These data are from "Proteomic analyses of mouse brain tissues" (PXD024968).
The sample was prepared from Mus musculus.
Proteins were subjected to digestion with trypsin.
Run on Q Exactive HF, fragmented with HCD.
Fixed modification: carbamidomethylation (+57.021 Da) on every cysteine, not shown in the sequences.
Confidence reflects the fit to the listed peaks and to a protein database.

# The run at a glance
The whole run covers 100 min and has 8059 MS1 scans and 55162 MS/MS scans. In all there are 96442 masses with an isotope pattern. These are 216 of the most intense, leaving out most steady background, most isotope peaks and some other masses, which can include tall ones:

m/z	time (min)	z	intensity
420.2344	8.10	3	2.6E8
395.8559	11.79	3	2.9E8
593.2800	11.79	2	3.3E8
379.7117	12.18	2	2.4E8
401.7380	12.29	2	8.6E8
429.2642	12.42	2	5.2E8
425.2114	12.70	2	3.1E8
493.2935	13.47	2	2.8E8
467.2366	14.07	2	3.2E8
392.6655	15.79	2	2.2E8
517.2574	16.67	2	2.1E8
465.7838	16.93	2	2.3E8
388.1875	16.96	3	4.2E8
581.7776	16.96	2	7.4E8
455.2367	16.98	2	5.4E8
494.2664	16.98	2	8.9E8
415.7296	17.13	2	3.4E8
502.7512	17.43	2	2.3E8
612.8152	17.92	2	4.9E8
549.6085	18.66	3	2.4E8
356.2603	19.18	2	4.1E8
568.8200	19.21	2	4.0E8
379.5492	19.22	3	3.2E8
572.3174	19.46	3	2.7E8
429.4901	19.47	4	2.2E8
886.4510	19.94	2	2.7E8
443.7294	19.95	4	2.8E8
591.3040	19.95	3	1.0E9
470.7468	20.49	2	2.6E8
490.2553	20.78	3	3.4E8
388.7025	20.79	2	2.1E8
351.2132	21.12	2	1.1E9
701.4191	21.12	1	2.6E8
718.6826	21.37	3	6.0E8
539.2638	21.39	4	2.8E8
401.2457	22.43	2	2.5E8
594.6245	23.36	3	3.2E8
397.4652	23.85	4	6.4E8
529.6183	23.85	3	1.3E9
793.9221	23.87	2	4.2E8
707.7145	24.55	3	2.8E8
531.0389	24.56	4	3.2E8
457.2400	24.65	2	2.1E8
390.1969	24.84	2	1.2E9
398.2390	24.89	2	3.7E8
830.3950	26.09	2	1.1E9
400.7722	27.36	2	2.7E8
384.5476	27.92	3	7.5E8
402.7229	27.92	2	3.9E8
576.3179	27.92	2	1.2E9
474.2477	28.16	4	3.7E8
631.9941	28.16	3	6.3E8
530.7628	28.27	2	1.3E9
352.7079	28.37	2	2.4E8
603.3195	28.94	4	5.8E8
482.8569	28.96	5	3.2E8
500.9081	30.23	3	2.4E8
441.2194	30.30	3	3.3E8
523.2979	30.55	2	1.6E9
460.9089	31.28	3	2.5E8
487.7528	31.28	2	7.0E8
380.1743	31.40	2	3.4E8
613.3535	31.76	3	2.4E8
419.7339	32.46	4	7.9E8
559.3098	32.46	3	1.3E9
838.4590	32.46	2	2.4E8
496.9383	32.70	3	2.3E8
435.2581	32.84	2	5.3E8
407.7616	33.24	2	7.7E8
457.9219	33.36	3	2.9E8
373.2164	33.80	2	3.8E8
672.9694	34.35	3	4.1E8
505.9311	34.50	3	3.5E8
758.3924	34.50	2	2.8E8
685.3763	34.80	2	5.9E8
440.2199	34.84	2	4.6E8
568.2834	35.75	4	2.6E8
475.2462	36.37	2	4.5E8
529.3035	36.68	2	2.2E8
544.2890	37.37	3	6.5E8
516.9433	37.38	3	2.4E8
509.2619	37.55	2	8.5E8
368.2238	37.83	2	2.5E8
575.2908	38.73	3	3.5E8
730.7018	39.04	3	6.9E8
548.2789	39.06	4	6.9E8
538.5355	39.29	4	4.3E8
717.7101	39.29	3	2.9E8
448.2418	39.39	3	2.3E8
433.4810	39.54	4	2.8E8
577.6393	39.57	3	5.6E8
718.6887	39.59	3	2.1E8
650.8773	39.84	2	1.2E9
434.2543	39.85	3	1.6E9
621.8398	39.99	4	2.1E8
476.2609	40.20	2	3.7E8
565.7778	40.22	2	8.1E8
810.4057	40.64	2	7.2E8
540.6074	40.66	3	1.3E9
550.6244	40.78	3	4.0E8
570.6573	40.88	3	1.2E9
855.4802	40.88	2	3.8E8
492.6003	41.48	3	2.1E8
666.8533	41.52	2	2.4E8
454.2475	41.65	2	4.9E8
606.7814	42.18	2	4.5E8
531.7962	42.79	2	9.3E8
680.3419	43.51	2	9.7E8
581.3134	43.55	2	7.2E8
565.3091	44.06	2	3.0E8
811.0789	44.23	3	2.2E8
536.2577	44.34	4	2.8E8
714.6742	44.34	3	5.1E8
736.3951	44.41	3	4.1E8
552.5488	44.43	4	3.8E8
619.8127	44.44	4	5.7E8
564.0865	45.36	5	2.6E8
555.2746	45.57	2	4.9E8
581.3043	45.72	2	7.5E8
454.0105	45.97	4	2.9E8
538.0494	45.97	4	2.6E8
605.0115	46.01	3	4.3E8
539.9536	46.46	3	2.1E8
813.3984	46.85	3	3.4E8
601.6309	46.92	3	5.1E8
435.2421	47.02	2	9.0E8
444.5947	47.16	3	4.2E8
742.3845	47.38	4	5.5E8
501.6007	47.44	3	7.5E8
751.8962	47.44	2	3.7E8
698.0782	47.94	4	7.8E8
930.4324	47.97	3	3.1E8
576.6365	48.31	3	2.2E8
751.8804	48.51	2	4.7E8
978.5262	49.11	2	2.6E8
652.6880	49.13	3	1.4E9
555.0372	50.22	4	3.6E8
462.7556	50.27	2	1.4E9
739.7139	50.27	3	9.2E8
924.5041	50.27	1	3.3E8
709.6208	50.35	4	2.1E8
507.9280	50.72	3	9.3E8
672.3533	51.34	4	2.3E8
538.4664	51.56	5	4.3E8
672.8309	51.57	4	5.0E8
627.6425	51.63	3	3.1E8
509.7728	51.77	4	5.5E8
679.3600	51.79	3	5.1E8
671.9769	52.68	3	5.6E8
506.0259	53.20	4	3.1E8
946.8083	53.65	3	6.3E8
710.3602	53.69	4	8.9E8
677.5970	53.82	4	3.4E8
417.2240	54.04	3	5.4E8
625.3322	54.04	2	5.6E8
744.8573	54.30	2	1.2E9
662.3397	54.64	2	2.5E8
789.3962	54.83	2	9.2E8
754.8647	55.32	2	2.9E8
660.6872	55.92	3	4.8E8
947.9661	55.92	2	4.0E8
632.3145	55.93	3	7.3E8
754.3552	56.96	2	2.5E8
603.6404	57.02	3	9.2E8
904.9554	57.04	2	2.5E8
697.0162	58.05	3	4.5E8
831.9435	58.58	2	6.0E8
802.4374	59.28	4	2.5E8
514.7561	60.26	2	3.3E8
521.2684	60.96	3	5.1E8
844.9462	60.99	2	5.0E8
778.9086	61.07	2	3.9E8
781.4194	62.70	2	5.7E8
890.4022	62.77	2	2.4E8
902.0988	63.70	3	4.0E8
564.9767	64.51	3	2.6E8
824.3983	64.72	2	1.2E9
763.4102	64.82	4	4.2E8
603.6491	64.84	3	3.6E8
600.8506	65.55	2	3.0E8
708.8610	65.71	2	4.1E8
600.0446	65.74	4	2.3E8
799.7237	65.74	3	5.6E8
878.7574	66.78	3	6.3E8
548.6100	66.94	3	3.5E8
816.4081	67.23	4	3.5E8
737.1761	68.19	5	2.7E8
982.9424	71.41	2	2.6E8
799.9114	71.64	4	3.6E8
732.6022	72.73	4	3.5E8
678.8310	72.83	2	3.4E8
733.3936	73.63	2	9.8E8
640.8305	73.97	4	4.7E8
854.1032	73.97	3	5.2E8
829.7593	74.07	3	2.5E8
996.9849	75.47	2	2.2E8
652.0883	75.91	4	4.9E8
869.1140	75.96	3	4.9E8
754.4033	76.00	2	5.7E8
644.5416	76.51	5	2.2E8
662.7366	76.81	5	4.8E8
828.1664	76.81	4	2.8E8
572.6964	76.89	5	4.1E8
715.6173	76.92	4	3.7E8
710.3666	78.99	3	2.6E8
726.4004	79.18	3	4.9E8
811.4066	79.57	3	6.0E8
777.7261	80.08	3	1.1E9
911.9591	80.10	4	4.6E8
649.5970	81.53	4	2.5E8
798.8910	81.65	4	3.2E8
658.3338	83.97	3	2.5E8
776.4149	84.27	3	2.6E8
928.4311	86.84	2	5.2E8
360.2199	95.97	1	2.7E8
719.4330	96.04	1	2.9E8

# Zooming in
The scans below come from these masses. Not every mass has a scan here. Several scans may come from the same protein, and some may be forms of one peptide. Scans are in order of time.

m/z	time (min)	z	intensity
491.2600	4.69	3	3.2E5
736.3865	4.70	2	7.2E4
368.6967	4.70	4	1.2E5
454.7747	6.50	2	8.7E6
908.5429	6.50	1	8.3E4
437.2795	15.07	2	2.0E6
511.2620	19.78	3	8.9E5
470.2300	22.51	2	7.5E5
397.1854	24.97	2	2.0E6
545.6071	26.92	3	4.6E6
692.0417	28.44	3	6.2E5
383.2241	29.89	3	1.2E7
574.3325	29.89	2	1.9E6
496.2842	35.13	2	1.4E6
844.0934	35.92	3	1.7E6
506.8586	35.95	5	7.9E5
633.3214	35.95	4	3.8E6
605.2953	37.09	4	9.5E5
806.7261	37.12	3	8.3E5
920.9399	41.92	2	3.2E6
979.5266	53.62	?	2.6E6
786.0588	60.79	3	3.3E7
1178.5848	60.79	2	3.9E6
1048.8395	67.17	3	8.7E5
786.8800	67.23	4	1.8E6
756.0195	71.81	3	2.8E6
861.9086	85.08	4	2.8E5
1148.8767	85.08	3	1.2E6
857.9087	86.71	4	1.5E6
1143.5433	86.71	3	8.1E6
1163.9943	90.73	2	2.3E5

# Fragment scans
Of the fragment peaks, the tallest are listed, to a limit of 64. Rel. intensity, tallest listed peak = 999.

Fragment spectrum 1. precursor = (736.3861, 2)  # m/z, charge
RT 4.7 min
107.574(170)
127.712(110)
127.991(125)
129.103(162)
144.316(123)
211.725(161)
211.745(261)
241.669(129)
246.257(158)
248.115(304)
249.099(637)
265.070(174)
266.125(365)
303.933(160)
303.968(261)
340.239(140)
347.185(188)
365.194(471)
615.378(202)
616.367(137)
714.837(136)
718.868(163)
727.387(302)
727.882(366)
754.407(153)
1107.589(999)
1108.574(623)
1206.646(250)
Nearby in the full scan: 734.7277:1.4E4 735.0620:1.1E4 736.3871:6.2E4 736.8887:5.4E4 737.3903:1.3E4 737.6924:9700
Proposed sequence: QHVPEEHPKDKK (prob. 90%)
Source protein: Protein unc-45 homolog B (Unc45b, Q8CGY6)
Ion assignments: 1107.589 is y9; 249.099 is b2-NH3; 365.194 is b3; 727.882 is p-NH3 2+; 266.125 is b2; 248.115 is b2-H2O; 727.387 is p-H2O 2+; 1206.646 is y10; 615.378 is y5; 347.185 is b3-H2O; 129.103 is y1-H2O

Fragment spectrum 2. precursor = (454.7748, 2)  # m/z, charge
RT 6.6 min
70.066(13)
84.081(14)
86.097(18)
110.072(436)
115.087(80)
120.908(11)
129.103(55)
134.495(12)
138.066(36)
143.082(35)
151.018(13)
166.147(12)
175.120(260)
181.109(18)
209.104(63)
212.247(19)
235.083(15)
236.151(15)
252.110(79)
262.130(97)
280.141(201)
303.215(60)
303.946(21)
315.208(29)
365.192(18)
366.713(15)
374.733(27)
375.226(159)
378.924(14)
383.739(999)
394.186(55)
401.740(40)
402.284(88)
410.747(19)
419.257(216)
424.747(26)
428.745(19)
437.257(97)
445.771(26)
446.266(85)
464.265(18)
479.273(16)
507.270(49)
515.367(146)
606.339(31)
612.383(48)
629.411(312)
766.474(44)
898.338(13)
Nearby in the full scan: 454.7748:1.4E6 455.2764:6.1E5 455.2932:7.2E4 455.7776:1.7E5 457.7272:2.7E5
Proposed sequence: AAHNLVKR (prob. 99%)
Source protein: ATP-dependent 6-phosphofructokinase, muscle type (Pfkm, P47857)
Ion assignments: 383.739 is y6 2+; 110.072 is Imm-H; 629.411 is y5; 175.120 is y1; 419.257 is y7 2+; 280.141 is b3; 375.226 is y6-NH3 2+; 515.367 is y4; 262.130 is b3-H2O; 402.284 is y3; 446.266 is p-NH3 2+; 115.087 is a2; 252.110 is int(HN); 209.104 is int(AH); 303.215 is y2; 394.186 is b4; 507.270 is b5; 612.383 is y5-NH3; 766.474 is y6; 143.082 is b2; 606.339 is b6; 315.208 is y5 2+; 445.771 is p-H2O 2+; 410.747 is y7-NH3 2+; 86.097 is Imm-L/I; 464.265 is int(HNLV); 365.192 is int(HNL); 181.109 is int(AH-CO); 479.273 is a5; 84.081 is Imm-K-NH3

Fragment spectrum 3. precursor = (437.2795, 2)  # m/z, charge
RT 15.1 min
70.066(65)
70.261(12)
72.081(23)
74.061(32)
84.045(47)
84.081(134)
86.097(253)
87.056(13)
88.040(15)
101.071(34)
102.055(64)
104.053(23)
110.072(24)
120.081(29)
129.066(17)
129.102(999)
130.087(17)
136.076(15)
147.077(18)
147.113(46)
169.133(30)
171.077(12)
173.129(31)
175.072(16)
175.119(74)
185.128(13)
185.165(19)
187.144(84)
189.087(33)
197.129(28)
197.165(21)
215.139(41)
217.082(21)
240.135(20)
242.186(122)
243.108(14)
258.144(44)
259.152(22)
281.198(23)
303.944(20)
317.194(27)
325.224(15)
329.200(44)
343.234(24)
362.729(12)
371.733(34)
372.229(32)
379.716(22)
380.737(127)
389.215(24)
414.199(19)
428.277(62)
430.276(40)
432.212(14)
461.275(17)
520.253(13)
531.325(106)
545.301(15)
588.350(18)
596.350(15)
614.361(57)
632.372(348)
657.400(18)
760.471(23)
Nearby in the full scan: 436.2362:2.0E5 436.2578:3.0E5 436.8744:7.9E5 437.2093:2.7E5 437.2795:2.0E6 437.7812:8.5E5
Proposed sequence: IKTTLAAR (prob. 90%); alternatively KLTDRLK (prob. 5%)
Ion assignments for the leading candidate: 632.372 is y6; 86.097 is Imm-L/I; 84.081 is Imm-K-NH3; 380.737 is y7 2+; 242.186 is b2; 531.325 is y5; 175.119 is y1; 428.277 is p-H2O 2+; 614.361 is y6-H2O; 430.276 is y4; 371.733 is y7-H2O 2+; 74.061 is Imm-T; 317.194 is y3; 343.234 is b3; 760.471 is y7; 325.224 is b3-H2O

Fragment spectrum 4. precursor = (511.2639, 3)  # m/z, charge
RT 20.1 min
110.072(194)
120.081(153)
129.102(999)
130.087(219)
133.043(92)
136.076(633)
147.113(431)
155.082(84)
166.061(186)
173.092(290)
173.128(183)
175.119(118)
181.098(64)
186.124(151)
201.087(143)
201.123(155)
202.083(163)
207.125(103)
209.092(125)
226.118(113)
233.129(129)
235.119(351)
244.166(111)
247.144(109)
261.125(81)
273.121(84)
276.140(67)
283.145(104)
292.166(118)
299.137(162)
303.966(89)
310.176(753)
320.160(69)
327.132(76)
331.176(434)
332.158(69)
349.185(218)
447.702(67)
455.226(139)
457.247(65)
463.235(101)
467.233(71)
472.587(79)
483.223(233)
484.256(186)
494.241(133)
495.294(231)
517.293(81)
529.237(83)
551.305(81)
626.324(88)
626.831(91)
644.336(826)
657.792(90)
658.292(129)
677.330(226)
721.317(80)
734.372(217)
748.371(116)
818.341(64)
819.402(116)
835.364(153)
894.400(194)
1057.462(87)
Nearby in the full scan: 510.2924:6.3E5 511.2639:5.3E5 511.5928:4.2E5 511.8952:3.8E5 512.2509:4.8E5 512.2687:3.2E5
Proposed sequence: unassigned

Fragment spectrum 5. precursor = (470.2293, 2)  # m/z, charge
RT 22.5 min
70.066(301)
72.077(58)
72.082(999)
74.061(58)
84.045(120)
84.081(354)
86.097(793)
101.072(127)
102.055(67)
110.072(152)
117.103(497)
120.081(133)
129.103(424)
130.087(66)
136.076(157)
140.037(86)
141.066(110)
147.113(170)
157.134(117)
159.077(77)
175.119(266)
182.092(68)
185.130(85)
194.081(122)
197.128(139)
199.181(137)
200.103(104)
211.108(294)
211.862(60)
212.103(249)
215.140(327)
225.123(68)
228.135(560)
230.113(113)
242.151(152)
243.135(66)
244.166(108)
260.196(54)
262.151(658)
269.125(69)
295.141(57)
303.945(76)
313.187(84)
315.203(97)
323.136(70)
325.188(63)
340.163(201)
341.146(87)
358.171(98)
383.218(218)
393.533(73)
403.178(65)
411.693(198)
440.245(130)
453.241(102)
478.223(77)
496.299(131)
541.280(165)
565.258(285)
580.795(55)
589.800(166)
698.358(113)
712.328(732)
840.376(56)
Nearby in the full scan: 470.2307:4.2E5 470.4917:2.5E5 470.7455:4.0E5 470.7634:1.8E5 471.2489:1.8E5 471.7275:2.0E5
Proposed sequence: VQFSTDSR (prob. 99%)
Source protein: Protein unc-45 homolog B (Unc45b, Q8CGY6)
Ion assignments: 72.082 is Imm-V; 712.328 is y6; 262.151 is y2; 228.135 is b2; 211.108 is b2-NH3; 565.258 is y5; 175.119 is y1; 411.693 is y7-H2O 2+; 120.081 is Imm-F; 101.072 is Imm-Q; 84.045 is Imm-Q-NH3; 478.223 is y4; 74.061 is Imm-T; 840.376 is y7

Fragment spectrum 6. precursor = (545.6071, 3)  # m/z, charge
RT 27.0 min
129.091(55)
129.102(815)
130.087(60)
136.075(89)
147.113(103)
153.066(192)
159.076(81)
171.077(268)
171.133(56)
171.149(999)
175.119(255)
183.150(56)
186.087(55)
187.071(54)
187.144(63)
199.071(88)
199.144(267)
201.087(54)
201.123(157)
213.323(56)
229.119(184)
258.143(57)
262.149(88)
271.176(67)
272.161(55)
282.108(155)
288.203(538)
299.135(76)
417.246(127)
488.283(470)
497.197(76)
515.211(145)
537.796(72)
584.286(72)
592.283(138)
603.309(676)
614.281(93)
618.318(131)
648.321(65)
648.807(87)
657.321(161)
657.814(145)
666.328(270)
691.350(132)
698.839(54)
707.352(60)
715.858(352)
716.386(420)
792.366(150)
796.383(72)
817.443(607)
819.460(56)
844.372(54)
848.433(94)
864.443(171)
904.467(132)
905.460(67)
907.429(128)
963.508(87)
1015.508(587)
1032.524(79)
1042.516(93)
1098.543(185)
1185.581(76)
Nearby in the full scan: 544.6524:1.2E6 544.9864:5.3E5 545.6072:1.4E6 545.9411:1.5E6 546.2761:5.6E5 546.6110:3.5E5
Proposed sequence: not identified

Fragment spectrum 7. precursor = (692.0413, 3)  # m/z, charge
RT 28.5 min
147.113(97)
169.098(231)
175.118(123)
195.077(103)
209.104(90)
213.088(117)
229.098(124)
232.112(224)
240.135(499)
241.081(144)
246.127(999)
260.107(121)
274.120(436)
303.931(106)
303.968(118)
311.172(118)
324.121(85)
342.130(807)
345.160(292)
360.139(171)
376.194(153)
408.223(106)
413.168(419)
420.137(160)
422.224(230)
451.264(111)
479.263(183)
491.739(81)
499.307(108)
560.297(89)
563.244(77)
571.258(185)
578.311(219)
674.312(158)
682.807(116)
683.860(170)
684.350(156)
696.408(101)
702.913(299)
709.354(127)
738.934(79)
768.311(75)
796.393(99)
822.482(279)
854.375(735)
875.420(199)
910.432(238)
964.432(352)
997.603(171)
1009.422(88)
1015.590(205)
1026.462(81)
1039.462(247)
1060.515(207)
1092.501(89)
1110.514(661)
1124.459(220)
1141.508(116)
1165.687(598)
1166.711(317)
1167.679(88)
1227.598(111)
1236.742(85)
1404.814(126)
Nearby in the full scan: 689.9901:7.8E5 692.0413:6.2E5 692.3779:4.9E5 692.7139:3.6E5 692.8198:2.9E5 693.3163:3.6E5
Proposed sequence: (+42.01)-SETAPAAPAAPAPAEKTPVKK (prob. 90%)
Source protein: Histone H1.4 (H1-4, P43274)
Ion assignments: 342.130 is b3-H2O; 1165.687 is y11; 240.135 is int(APA); 413.168 is b4-H2O; 702.913 is y14 2+; 822.482 is y17 2+; 479.263 is int(PAAPAA); 997.603 is y9; 360.139 is b3; 241.081 is b2-H2O; 1404.814 is y14; 311.172 is int(APAA); 1227.598 is b14-H2O; 499.307 is y9 2+; 408.223 is int(PAAPA); 147.113 is y1; 1236.742 is y12
Probably mixed in: CLAENSMGVSSTK (2+), giving 274.120 is b2; 345.160 is b3; 422.224 is y4; 578.311 is y6; 709.354 is y7; 910.432 is y9; 1110.514 is y11

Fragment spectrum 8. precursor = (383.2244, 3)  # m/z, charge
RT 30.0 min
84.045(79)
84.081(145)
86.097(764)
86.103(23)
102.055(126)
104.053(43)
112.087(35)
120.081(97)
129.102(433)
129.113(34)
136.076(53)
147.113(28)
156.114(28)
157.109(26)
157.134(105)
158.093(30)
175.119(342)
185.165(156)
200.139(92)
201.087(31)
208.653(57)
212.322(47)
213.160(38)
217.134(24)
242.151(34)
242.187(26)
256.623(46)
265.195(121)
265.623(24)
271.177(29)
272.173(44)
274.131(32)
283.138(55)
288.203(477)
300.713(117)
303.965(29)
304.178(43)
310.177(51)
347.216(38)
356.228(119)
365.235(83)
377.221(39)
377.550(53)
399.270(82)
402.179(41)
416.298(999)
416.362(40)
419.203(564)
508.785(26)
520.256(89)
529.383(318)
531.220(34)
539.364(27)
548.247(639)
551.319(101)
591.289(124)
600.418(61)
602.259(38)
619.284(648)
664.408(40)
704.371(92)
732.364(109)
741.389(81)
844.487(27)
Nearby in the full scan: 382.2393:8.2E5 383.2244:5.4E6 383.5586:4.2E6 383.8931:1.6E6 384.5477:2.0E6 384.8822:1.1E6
Proposed sequence: RFDEAIKLR (prob. 99%)
Source protein: ATP-dependent 6-phosphofructokinase, muscle type (Pfkm, P47857)
Ion assignments: 416.298 is y3; 86.097 is Imm-L/I; 619.284 is b5; 548.247 is b4; 419.203 is b3; 288.203 is y2; 175.119 is y1; 529.383 is y4; 84.081 is Imm-K-NH3; 102.055 is Imm-E; 591.289 is a5; 265.195 is y4 2+; 356.228 is y6-H2O 2+; 300.713 is y5 2+; 732.364 is b6; 120.081 is Imm-F; 704.371 is a6; 200.139 is y3-NH3 2+; 365.235 is y6 2+; 399.270 is y3-NH3; 84.045 is Imm-E-H2O; 600.418 is y5; 208.653 is y3 2+; 377.550 is p-NH3 3+; 304.178 is b2; 402.179 is b3-NH3; 377.221 is p-H2O 3+; 602.259 is b5-NH3; 112.087 is Imm-R-NH3; 531.220 is b4-NH3; 129.113 is a1; 201.087 is int(EA); 158.093 is y1-NH3; 271.177 is y2-NH3; 844.487 is y7; 157.109 is y1-H2O; 242.187 is int(IK); 265.623 is b4-H2O 2+

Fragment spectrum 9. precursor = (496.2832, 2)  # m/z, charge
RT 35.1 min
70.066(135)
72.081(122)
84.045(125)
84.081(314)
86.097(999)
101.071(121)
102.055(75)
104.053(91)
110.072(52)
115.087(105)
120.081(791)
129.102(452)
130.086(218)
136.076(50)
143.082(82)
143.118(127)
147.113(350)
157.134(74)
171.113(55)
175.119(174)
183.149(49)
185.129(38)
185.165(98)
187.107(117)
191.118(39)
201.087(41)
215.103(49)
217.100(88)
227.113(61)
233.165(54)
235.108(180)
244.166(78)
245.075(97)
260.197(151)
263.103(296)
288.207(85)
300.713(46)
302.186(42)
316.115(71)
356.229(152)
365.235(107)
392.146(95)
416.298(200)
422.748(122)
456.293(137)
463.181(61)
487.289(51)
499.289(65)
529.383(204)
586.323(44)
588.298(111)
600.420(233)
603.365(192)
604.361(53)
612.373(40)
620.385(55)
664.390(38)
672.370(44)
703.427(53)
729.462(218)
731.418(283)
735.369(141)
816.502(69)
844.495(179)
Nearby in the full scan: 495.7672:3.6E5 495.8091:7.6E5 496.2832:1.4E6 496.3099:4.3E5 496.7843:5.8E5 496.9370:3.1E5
Relative to scan 8, the neutral mass is about 156.10 Da lighter. The peaks in common include that scan's y1, y3, y4, y5, y5 2+, y6 2+ and y7. Shifted by that mass: that scan's b3 to 263.103 (b2 here), b4 to 392.146 (b3 here), b5 to 463.181 (b4 here).
Proposed sequence: FDEAIKLR (prob. 99%)
Source protein: ATP-dependent 6-phosphofructokinase, muscle type (Pfkm, P47857)
Ion assignments: 86.097 is Imm-L/I; 120.081 is Imm-F; 84.081 is Imm-K-NH3; 263.103 is b2; 600.420 is y5; 729.462 is y6; 529.383 is y4; 416.298 is y3; 235.108 is a2; 844.495 is y7; 175.119 is y1; 356.229 is y6-H2O 2+; 84.045 is Imm-E-H2O; 422.748 is y7 2+; 365.235 is y6 2+; 245.075 is int(DE); 392.146 is b3; 102.055 is Imm-E; 157.134 is int(AI-CO); 316.115 is int(DEA); 463.181 is b4; 300.713 is y5 2+; 201.087 is int(EA); 185.129 is int(AI)

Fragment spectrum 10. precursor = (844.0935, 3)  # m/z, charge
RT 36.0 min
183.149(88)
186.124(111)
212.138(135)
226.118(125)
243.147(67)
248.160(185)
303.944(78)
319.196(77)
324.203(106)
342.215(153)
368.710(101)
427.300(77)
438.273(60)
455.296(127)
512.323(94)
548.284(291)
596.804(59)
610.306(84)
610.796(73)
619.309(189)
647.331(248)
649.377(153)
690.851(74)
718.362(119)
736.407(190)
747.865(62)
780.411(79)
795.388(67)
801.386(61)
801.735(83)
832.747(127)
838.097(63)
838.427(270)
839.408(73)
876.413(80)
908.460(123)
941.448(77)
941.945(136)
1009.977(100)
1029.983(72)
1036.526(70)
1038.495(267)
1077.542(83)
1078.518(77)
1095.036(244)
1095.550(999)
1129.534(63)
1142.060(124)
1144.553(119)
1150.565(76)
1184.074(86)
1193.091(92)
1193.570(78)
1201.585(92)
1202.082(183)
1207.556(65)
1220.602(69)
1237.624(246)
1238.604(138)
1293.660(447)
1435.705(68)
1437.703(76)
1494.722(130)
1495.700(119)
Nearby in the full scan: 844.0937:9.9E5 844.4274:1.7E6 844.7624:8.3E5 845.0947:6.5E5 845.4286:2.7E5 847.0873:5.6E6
Proposed sequence: KNVLGHMQQGGSPTPFDRNFATK (prob. 99%)
Source protein: ATP-dependent 6-phosphofructokinase, muscle type (Pfkm, P47857)
Ion assignments: 1095.550 is y9; 1293.660 is y11; 548.284 is y9 2+; 838.427 is p-NH3 3+; 1038.495 is y19 2+; 647.331 is y11 2+; 1237.624 is b12; 1095.036 is y20 2+; 736.407 is y6; 619.309 is b12 2+; 248.160 is y2; 1202.082 is y22 2+ 13C; 342.215 is b3; 649.377 is b6; 941.945 is y17 2+ 13C; 1494.722 is y14; 455.296 is b4; 226.118 is b2-NH3; 1142.060 is b21 2+; 908.460 is b8; 718.362 is b14 2+; 1144.553 is y21 2+; 324.203 is b3-H2O; 368.710 is y6 2+; 1009.977 is y18 2+; 512.323 is b5; 1193.091 is y22-NH3 2+; 1201.585 is y22 2+; 1184.074 is b22-NH3 2+; 610.306 is b12-H2O 2+; 1077.542 is y9-H2O; 780.411 is b7; 941.448 is y17 2+; 427.300 is a4; 319.196 is y3; 1078.518 is y9-NH3; 1437.703 is y13; 1150.565 is b11; 690.851 is y12 2+; 610.796 is b12-NH3 2+; 1029.983 is y19-NH3 2+; 1036.526 is b9; 1220.602 is b12-NH3; 1435.705 is b14; 243.147 is b2; 838.097 is p-H2O 3+; 747.865 is y14 2+; 438.273 is b4-NH3

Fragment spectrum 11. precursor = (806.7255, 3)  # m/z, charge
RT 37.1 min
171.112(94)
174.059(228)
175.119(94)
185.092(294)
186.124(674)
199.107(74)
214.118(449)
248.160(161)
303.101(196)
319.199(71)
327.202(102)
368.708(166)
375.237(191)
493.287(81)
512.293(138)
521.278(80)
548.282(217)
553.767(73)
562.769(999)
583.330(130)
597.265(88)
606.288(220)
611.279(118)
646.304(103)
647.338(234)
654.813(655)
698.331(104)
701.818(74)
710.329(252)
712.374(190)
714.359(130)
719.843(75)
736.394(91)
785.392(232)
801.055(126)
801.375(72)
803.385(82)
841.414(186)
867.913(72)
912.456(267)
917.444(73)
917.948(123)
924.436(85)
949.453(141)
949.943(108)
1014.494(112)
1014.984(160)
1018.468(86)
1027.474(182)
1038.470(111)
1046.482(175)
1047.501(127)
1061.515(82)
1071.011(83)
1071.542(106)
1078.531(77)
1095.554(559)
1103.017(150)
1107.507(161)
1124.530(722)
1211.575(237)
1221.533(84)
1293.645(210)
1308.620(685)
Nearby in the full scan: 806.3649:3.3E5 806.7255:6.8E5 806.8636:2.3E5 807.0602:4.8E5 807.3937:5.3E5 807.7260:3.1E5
Against scan 10, this peptide measures about 112.10 Da lighter. The peaks in common include that scan's y2, y3, y6 2+, y9, y9 2+, y11 and y11 2+. Shifted by that mass: scan 10's b9 to 924.436 (b8 here), b11 to 1038.470 (b10 here).
Proposed sequence: NVLGHM(+15.99)QQGGSPTPFDRNFATK (prob. 90%)
Source protein: ATP-dependent 6-phosphofructokinase, muscle type (Pfkm, P47857)
Ion assignments: 186.124 is a2; 1095.554 is y9; 214.118 is b2; 647.338 is y11 2+; 785.392 is p-CH4SO 3+; 548.282 is y9 2+; 1293.645 is y11; 1046.482 is y19 2+; 368.708 is y6 2+; 1107.507 is b11-H2O; 248.160 is y2; 1103.017 is y20 2+; 949.453 is y17 2+; 714.359 is int(PTPFDR); 801.055 is p-NH3 3+; 917.948 is y17-CH4SO 2+ 13C; 1038.470 is b10; 327.202 is b3; 924.436 is b8; 803.385 is y15-NH3 2+; 1061.515 is b11-CH4SO; 493.287 is a5; 521.278 is b5; 1078.531 is y9-NH3; 701.818 is b14-H2O 2+; 917.444 is y17-CH4SO 2+; 319.199 is y3

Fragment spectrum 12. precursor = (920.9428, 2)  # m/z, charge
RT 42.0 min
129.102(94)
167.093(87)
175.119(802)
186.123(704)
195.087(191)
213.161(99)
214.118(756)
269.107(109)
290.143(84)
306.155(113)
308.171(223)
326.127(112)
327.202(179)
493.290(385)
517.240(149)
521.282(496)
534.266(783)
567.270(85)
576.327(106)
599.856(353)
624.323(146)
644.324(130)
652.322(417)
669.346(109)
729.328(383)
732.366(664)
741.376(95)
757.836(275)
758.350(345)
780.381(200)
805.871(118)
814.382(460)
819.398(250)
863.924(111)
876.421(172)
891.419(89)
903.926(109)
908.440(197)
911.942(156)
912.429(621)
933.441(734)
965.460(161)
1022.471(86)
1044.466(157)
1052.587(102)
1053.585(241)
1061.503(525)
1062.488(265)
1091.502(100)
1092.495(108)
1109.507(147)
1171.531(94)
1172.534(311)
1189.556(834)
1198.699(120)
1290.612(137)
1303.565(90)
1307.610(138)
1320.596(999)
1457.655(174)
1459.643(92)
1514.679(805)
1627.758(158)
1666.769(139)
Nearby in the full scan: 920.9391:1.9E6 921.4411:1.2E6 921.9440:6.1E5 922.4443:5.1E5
Relative to scan 11, the neutral mass is about 577.28 Da lighter. The peaks in common include that scan's b2, b3 and b5. Moved by the same mass, divided by the ion's charge: scan 11's y19 2+ to 757.836 (y14 2+ here), y20 2+ to 814.382 (y15 2+ here).
Proposed sequence: NVLGHMQQGGSPTPFDR (prob. 99%)
Source protein: ATP-dependent 6-phosphofructokinase, muscle type (Pfkm, P47857)
Ion assignments: 1320.596 is y12; 1189.556 is y11; 1514.679 is y14; 175.119 is y1; 534.266 is y4; 214.118 is b2; 933.441 is y9; 186.123 is a2; 732.366 is y6; 912.429 is p-NH3 2+; 1061.503 is y10; 521.282 is b5; 814.382 is y15 2+; 652.322 is b6; 493.290 is a5; 729.328 is y13 2+; 1172.534 is y11-NH3; 757.836 is y14 2+; 819.398 is y7; 308.171 is int(LGH); 780.381 is b7; 908.440 is b8; 195.087 is int(GH); 327.202 is b3; 1457.655 is y13; 876.421 is y8; 965.460 is b9; 1627.758 is y15; 1044.466 is y10-NH3; 911.942 is p-H2O 2+; 517.240 is y4-NH3; 1109.507 is b11; 624.323 is a6; 1666.769 is b16; 1307.610 is b13; 805.871 is y15-NH3 2+; 326.127 is int(GHM); 863.924 is y16 2+; 269.107 is int(HM); 1092.495 is b11-NH3; 1091.502 is b11-H2O; 213.161 is int(VL); 1303.565 is y12-NH3; 891.419 is b8-NH3; 167.093 is int(GH-CO); 1022.471 is b10; 290.143 is y2

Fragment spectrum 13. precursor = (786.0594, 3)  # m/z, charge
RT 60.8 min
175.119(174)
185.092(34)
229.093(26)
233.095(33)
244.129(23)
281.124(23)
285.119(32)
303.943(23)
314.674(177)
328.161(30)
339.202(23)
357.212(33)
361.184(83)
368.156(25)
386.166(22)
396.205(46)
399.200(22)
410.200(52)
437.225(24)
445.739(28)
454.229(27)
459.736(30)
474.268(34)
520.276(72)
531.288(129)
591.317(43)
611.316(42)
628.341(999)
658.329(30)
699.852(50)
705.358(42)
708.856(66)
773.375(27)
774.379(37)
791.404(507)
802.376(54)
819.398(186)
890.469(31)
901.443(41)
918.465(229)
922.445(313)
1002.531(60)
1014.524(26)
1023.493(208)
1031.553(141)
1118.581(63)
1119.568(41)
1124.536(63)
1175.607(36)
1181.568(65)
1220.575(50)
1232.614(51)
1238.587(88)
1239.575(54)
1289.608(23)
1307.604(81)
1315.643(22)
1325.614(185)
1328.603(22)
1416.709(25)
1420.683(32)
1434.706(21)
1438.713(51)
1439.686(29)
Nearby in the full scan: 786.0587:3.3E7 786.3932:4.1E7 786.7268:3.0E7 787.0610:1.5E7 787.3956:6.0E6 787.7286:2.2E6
Proposed sequence: KDLYANNVLSGGTTMYPGIADR (prob. 99%)
Source protein: Actin, aortic smooth muscle (Acta2, P62737) (or a close relative)
Ion assignments: 628.341 is y6; 791.404 is y7; 922.445 is y8; 918.465 is b8; 1023.493 is y9; 819.398 is b7; 1325.614 is y13; 314.674 is y6 2+; 175.119 is y1; 1031.553 is b9; 531.288 is y5; 1238.587 is y12; 361.184 is y3; 1307.604 is y13-H2O; 520.276 is b4; 708.856 is b14-H2O 2+; 1181.568 is y11; 1124.536 is y10; 1118.581 is b10; 802.376 is b7-NH3; 410.200 is b7 2+; 1232.614 is b12; 1438.713 is y14; 1220.575 is y12-H2O; 396.205 is y7 2+; 591.317 is b5; 611.316 is y6-NH3; 705.358 is b6; 901.443 is b8-NH3; 774.379 is y7-NH3; 1175.607 is b11; 474.268 is y4; 357.212 is b3; 233.095 is int(TM); 1420.683 is y14-H2O; 890.469 is a8; 459.736 is b8 2+; 328.161 is int(NNV); 658.329 is b13-H2O 2+; 454.229 is int(PGIAD); 1014.524 is b9-NH3; 229.093 is int(NN); 1416.709 is b14-H2O; 339.202 is b3-H2O; 244.129 is b2; 399.200 is int(ANNV); 1434.706 is b14

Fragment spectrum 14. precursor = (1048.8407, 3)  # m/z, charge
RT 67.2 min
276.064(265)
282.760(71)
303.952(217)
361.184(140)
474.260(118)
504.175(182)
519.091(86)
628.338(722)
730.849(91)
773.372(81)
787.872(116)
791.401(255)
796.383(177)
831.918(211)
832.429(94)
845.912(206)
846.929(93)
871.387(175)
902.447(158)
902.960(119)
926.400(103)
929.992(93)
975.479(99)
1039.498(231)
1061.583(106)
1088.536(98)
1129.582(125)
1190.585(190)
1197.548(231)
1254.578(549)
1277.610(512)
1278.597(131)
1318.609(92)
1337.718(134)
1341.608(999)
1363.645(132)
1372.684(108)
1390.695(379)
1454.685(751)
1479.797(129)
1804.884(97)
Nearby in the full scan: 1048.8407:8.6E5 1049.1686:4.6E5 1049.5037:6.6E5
Compared with scan 13, this peptide measures about 788.34 Da heavier. Recurring here: scan 13's y3, y4, y6 and y7.
Proposed sequence: CDIDIRKDLYANNVLSGGTTM(+15.99)YPGIADR (prob. 99%)
Source protein: Actin, aortic smooth muscle (Acta2, P62737) (or a close relative)
Ion assignments: 1341.608 is y13; 1454.685 is y14; 628.338 is y6; 1254.578 is y12; 1277.610 is y13-CH4SO; 1390.695 is y14-CH4SO; 276.064 is b2; 791.401 is y7; 1039.498 is y9; 1197.548 is y11; 845.912 is b14 2+; 504.175 is b4; 796.383 is b13 2+; 902.447 is b15 2+; 361.184 is y3; 1363.645 is b11; 1129.582 is b9; 474.260 is y4; 787.872 is b13-NH3 2+; 730.849 is b12-NH3 2+; 773.372 is b6

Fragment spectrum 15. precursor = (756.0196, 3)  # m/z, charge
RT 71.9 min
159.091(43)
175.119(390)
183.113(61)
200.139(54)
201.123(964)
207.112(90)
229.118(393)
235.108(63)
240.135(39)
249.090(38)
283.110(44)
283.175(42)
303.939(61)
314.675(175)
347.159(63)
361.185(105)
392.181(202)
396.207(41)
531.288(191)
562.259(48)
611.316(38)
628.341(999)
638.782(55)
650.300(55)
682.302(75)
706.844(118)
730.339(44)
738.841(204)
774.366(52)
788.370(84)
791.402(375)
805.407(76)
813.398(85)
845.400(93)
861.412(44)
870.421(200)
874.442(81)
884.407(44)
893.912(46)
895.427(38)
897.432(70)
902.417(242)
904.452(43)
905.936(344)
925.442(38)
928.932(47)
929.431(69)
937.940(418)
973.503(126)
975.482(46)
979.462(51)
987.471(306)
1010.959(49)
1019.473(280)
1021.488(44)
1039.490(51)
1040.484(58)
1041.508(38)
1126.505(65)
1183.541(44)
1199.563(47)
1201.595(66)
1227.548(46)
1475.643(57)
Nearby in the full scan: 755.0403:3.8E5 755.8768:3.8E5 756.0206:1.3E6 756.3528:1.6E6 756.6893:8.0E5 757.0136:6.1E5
Proposed sequence: no confident match

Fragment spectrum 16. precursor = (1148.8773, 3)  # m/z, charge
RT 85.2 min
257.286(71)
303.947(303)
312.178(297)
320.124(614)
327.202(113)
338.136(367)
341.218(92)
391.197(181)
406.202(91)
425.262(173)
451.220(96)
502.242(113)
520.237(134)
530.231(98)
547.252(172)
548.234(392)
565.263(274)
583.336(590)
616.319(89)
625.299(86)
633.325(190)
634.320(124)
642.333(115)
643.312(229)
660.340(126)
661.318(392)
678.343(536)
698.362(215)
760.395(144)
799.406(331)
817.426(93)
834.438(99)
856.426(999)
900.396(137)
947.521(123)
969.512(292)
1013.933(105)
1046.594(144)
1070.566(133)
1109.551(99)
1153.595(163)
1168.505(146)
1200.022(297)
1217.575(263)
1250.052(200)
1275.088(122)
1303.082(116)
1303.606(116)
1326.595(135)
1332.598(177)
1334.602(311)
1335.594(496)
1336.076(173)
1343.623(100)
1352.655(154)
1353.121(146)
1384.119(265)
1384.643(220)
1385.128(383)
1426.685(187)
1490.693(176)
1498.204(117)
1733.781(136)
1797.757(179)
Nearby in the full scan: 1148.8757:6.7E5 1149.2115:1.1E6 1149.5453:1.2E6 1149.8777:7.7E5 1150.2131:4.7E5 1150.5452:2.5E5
Proposed sequence: SSYLNIVGLVGSIDNDFCGTDM(+15.99)TIGTDSALHR (prob. 99%)
Source protein: ATP-dependent 6-phosphofructokinase, muscle type (Pfkm, P47857)
Ion assignments: 856.426 is y8; 320.124 is b3-H2O; 583.336 is y5; 678.343 is b6; 548.234 is b5-NH3; 661.318 is b6-NH3; 338.136 is b3; 799.406 is y7; 1334.602 is y25 2+; 1200.022 is y22 2+; 312.178 is y2; 969.512 is y9; 565.263 is b5; 1384.119 is y26 2+; 1217.575 is y11; 698.362 is y6; 1426.685 is y14-CH4SO; 391.197 is y7-H2O 2+; 1797.757 is y16; 1332.598 is y12; 1490.693 is y14; 425.262 is y3; 547.252 is b5-H2O; 1153.595 is y11-CH4SO; 1046.594 is b10; 760.395 is b7-NH3; 1733.781 is y16-CH4SO; 1070.566 is y10; 660.340 is b6-H2O; 947.521 is b9; 327.202 is int(NIV); 1013.933 is y18 2+; 834.438 is b8; 451.220 is b4; 341.218 is int(LNI)

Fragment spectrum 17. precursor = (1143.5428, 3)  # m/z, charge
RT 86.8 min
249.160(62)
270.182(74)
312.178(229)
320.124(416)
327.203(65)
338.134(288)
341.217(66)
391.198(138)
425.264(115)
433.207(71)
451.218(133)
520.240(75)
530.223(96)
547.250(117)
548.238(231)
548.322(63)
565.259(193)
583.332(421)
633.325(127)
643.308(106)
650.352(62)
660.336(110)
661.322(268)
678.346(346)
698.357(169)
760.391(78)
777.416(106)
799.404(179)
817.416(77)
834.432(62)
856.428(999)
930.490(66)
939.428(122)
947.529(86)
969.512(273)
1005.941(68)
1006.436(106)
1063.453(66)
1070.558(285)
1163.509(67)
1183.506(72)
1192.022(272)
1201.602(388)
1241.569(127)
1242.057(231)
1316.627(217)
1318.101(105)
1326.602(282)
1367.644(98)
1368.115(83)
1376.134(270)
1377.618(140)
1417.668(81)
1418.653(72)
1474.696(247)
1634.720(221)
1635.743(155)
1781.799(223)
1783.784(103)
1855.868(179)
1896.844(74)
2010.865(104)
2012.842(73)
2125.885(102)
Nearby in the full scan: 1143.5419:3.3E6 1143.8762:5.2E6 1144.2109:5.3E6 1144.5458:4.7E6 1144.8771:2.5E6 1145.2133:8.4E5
Relative to scan 16, this peptide measures about 16.00 Da lighter. Shared peaks include scan 16's y2, y3, y5, y6, y7, y8, y9 and y10. Shifted by that mass, divided by the ion's charge: scan 16's y14 to 1474.696, y18 2+ to 1005.941, y22 2+ to 1192.022, y25 2+ to 1326.602, y26 2+ to 1376.134.
Proposed sequence: SSYLNIVGLVGSIDNDFCGTDMTIGTDSALHR (prob. 99%)
Source protein: ATP-dependent 6-phosphofructokinase, muscle type (Pfkm, P47857)
Ion assignments: 856.428 is y8; 583.332 is y5; 320.124 is b3-H2O; 1201.602 is y11; 678.346 is b6; 338.134 is b3; 1070.558 is y10; 1326.602 is y25 2+; 969.512 is y9; 1192.022 is y22 2+; 1376.134 is y26 2+; 661.322 is b6-NH3; 1474.696 is y14; 548.238 is b5-NH3; 312.178 is y2; 1781.799 is y16; 1634.720 is y15; 1316.627 is y12; 565.259 is b5; 799.404 is y7; 698.357 is y6; 391.198 is y7-H2O 2+; 451.218 is b4; 1241.569 is y23 2+; 547.250 is b5-H2O; 425.264 is y3; 660.336 is b6-H2O; 1006.436 is y18 2+ 13C; 777.416 is b7; 1318.101 is y25-NH3 2+; 2010.865 is y18; 2125.885 is y19; 1367.644 is y26-NH3 2+; 947.529 is b9; 1417.668 is y13; 760.391 is b7-NH3; 817.416 is b8-NH3; 1896.844 is y17; 270.182 is int(IVG); 1183.506 is y22-NH3 2+; 433.207 is b4-H2O; 1005.941 is y18 2+; 1163.509 is y21 2+; 1063.453 is y19 2+; 341.217 is int(LNI); 930.490 is b9-NH3; 327.203 is int(NIV); 834.432 is b8; 650.352 is a6

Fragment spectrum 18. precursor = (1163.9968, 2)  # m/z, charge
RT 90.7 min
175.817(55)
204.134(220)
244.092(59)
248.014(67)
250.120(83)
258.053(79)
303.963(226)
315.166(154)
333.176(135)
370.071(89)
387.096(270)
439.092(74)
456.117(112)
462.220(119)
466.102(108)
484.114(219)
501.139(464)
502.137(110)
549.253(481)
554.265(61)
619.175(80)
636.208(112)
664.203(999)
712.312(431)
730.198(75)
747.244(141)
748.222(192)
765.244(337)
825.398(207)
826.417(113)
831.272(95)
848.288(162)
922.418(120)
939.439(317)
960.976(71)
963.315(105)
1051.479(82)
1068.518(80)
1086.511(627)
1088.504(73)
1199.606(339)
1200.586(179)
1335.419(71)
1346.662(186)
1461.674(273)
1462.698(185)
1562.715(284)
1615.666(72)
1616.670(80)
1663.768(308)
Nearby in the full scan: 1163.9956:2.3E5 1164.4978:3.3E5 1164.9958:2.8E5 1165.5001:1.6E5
Proposed sequence: CN(-17.03)ENYTTDFIFNLYSEEGK (prob. 75%)
Source protein: ATP-dependent 6-phosphofructokinase, muscle type (Pfkm, P47857), if the peptide is right
Ion assignments: 664.203 is b5; 1086.511 is y9; 549.253 is y5; 501.139 is b4; 712.312 is y6; 1199.606 is y10; 765.244 is b6; 939.439 is y8; 1663.768 is y14; 1562.715 is y13; 1461.674 is y12; 387.096 is b3; 204.134 is y2; 484.114 is b4-NH3; 825.398 is y7; 748.222 is b6-NH3; 1346.662 is y11; 848.288 is b7-H2O; 315.166 is y3-H2O; 747.244 is b6-H2O; 333.176 is y3; 922.418 is y8-NH3; 462.220 is y4; 636.208 is a5; 963.315 is b8-H2O; 370.071 is b3-NH3; 1616.670 is b13 13C; 258.053 is b2; 1615.666 is b13; 244.092 is int(EN)

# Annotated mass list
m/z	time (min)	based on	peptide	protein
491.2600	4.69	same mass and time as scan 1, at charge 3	QHVPEEHPKDKK	Unc45b
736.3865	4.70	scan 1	QHVPEEHPKDKK	Unc45b
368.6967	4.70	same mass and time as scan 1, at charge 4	QHVPEEHPKDKK	Unc45b
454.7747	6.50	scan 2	AAHNLVKR	Pfkm
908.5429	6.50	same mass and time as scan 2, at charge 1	AAHNLVKR	Pfkm
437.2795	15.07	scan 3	IKTTLAAR	-
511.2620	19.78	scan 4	unknown	-
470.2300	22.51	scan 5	VQFSTDSR	Unc45b
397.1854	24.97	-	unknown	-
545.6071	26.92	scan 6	unknown	-
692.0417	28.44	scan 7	(+42.01)-SETAPAAPAAPAPAEKTPVKK	H1-4
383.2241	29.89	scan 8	RFDEAIKLR	Pfkm
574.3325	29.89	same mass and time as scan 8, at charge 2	RFDEAIKLR	Pfkm
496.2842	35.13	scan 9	FDEAIKLR	Pfkm
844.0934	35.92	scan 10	KNVLGHMQQGGSPTPFDRNFATK	Pfkm
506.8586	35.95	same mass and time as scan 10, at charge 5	KNVLGHMQQGGSPTPFDRNFATK	Pfkm
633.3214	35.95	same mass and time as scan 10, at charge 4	KNVLGHMQQGGSPTPFDRNFATK	Pfkm
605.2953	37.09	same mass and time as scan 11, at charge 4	NVLGHM(+15.99)QQGGSPTPFDRNFATK	Pfkm
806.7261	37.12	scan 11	NVLGHM(+15.99)QQGGSPTPFDRNFATK	Pfkm
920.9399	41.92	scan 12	NVLGHMQQGGSPTPFDR	Pfkm
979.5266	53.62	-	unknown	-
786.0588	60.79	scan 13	KDLYANNVLSGGTTMYPGIADR	Acta2 (or a close relative)
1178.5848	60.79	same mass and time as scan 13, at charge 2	KDLYANNVLSGGTTMYPGIADR	Acta2 (or a close relative)
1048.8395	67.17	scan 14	CDIDIRKDLYANNVLSGGTTM(+15.99)YPGIADR	Acta2 (or a close relative)
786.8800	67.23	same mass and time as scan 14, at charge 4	CDIDIRKDLYANNVLSGGTTM(+15.99)YPGIADR	Acta2 (or a close relative)
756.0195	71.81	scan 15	unknown	-
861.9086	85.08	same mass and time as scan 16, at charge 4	SSYLNIVGLVGSIDNDFCGTDM(+15.99)TIGTDSALHR	Pfkm
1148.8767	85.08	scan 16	SSYLNIVGLVGSIDNDFCGTDM(+15.99)TIGTDSALHR	Pfkm
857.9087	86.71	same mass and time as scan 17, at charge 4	SSYLNIVGLVGSIDNDFCGTDMTIGTDSALHR	Pfkm
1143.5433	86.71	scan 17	SSYLNIVGLVGSIDNDFCGTDMTIGTDSALHR	Pfkm
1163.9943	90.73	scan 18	CN(-17.03)ENYTTDFIFNLYSEEGK (uncertain)	Pfkm, if the peptide is right

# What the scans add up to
- Scans 1 and 5: 2 peptides of Protein unc-45 homolog B (Unc45b, Q8CGY6). These scans cover residues 130-137 and 604-615 of its 931 residues.
- Scans 2, 8, 9, 10, 11, 12, 16 and 17: 7 peptides of ATP-dependent 6-phosphofructokinase, muscle type (Pfkm, P47857). These scans cover residues 101-108, 153-184, 366-374 and 656-678 of its 780 residues. Scan 18 may belong here too.
- Scans 13 and 14: 2 peptides of Actin, aortic smooth muscle (Acta2, P62737). These scans cover residues 287-314 of its 377 residues. Each could also come from a close relative.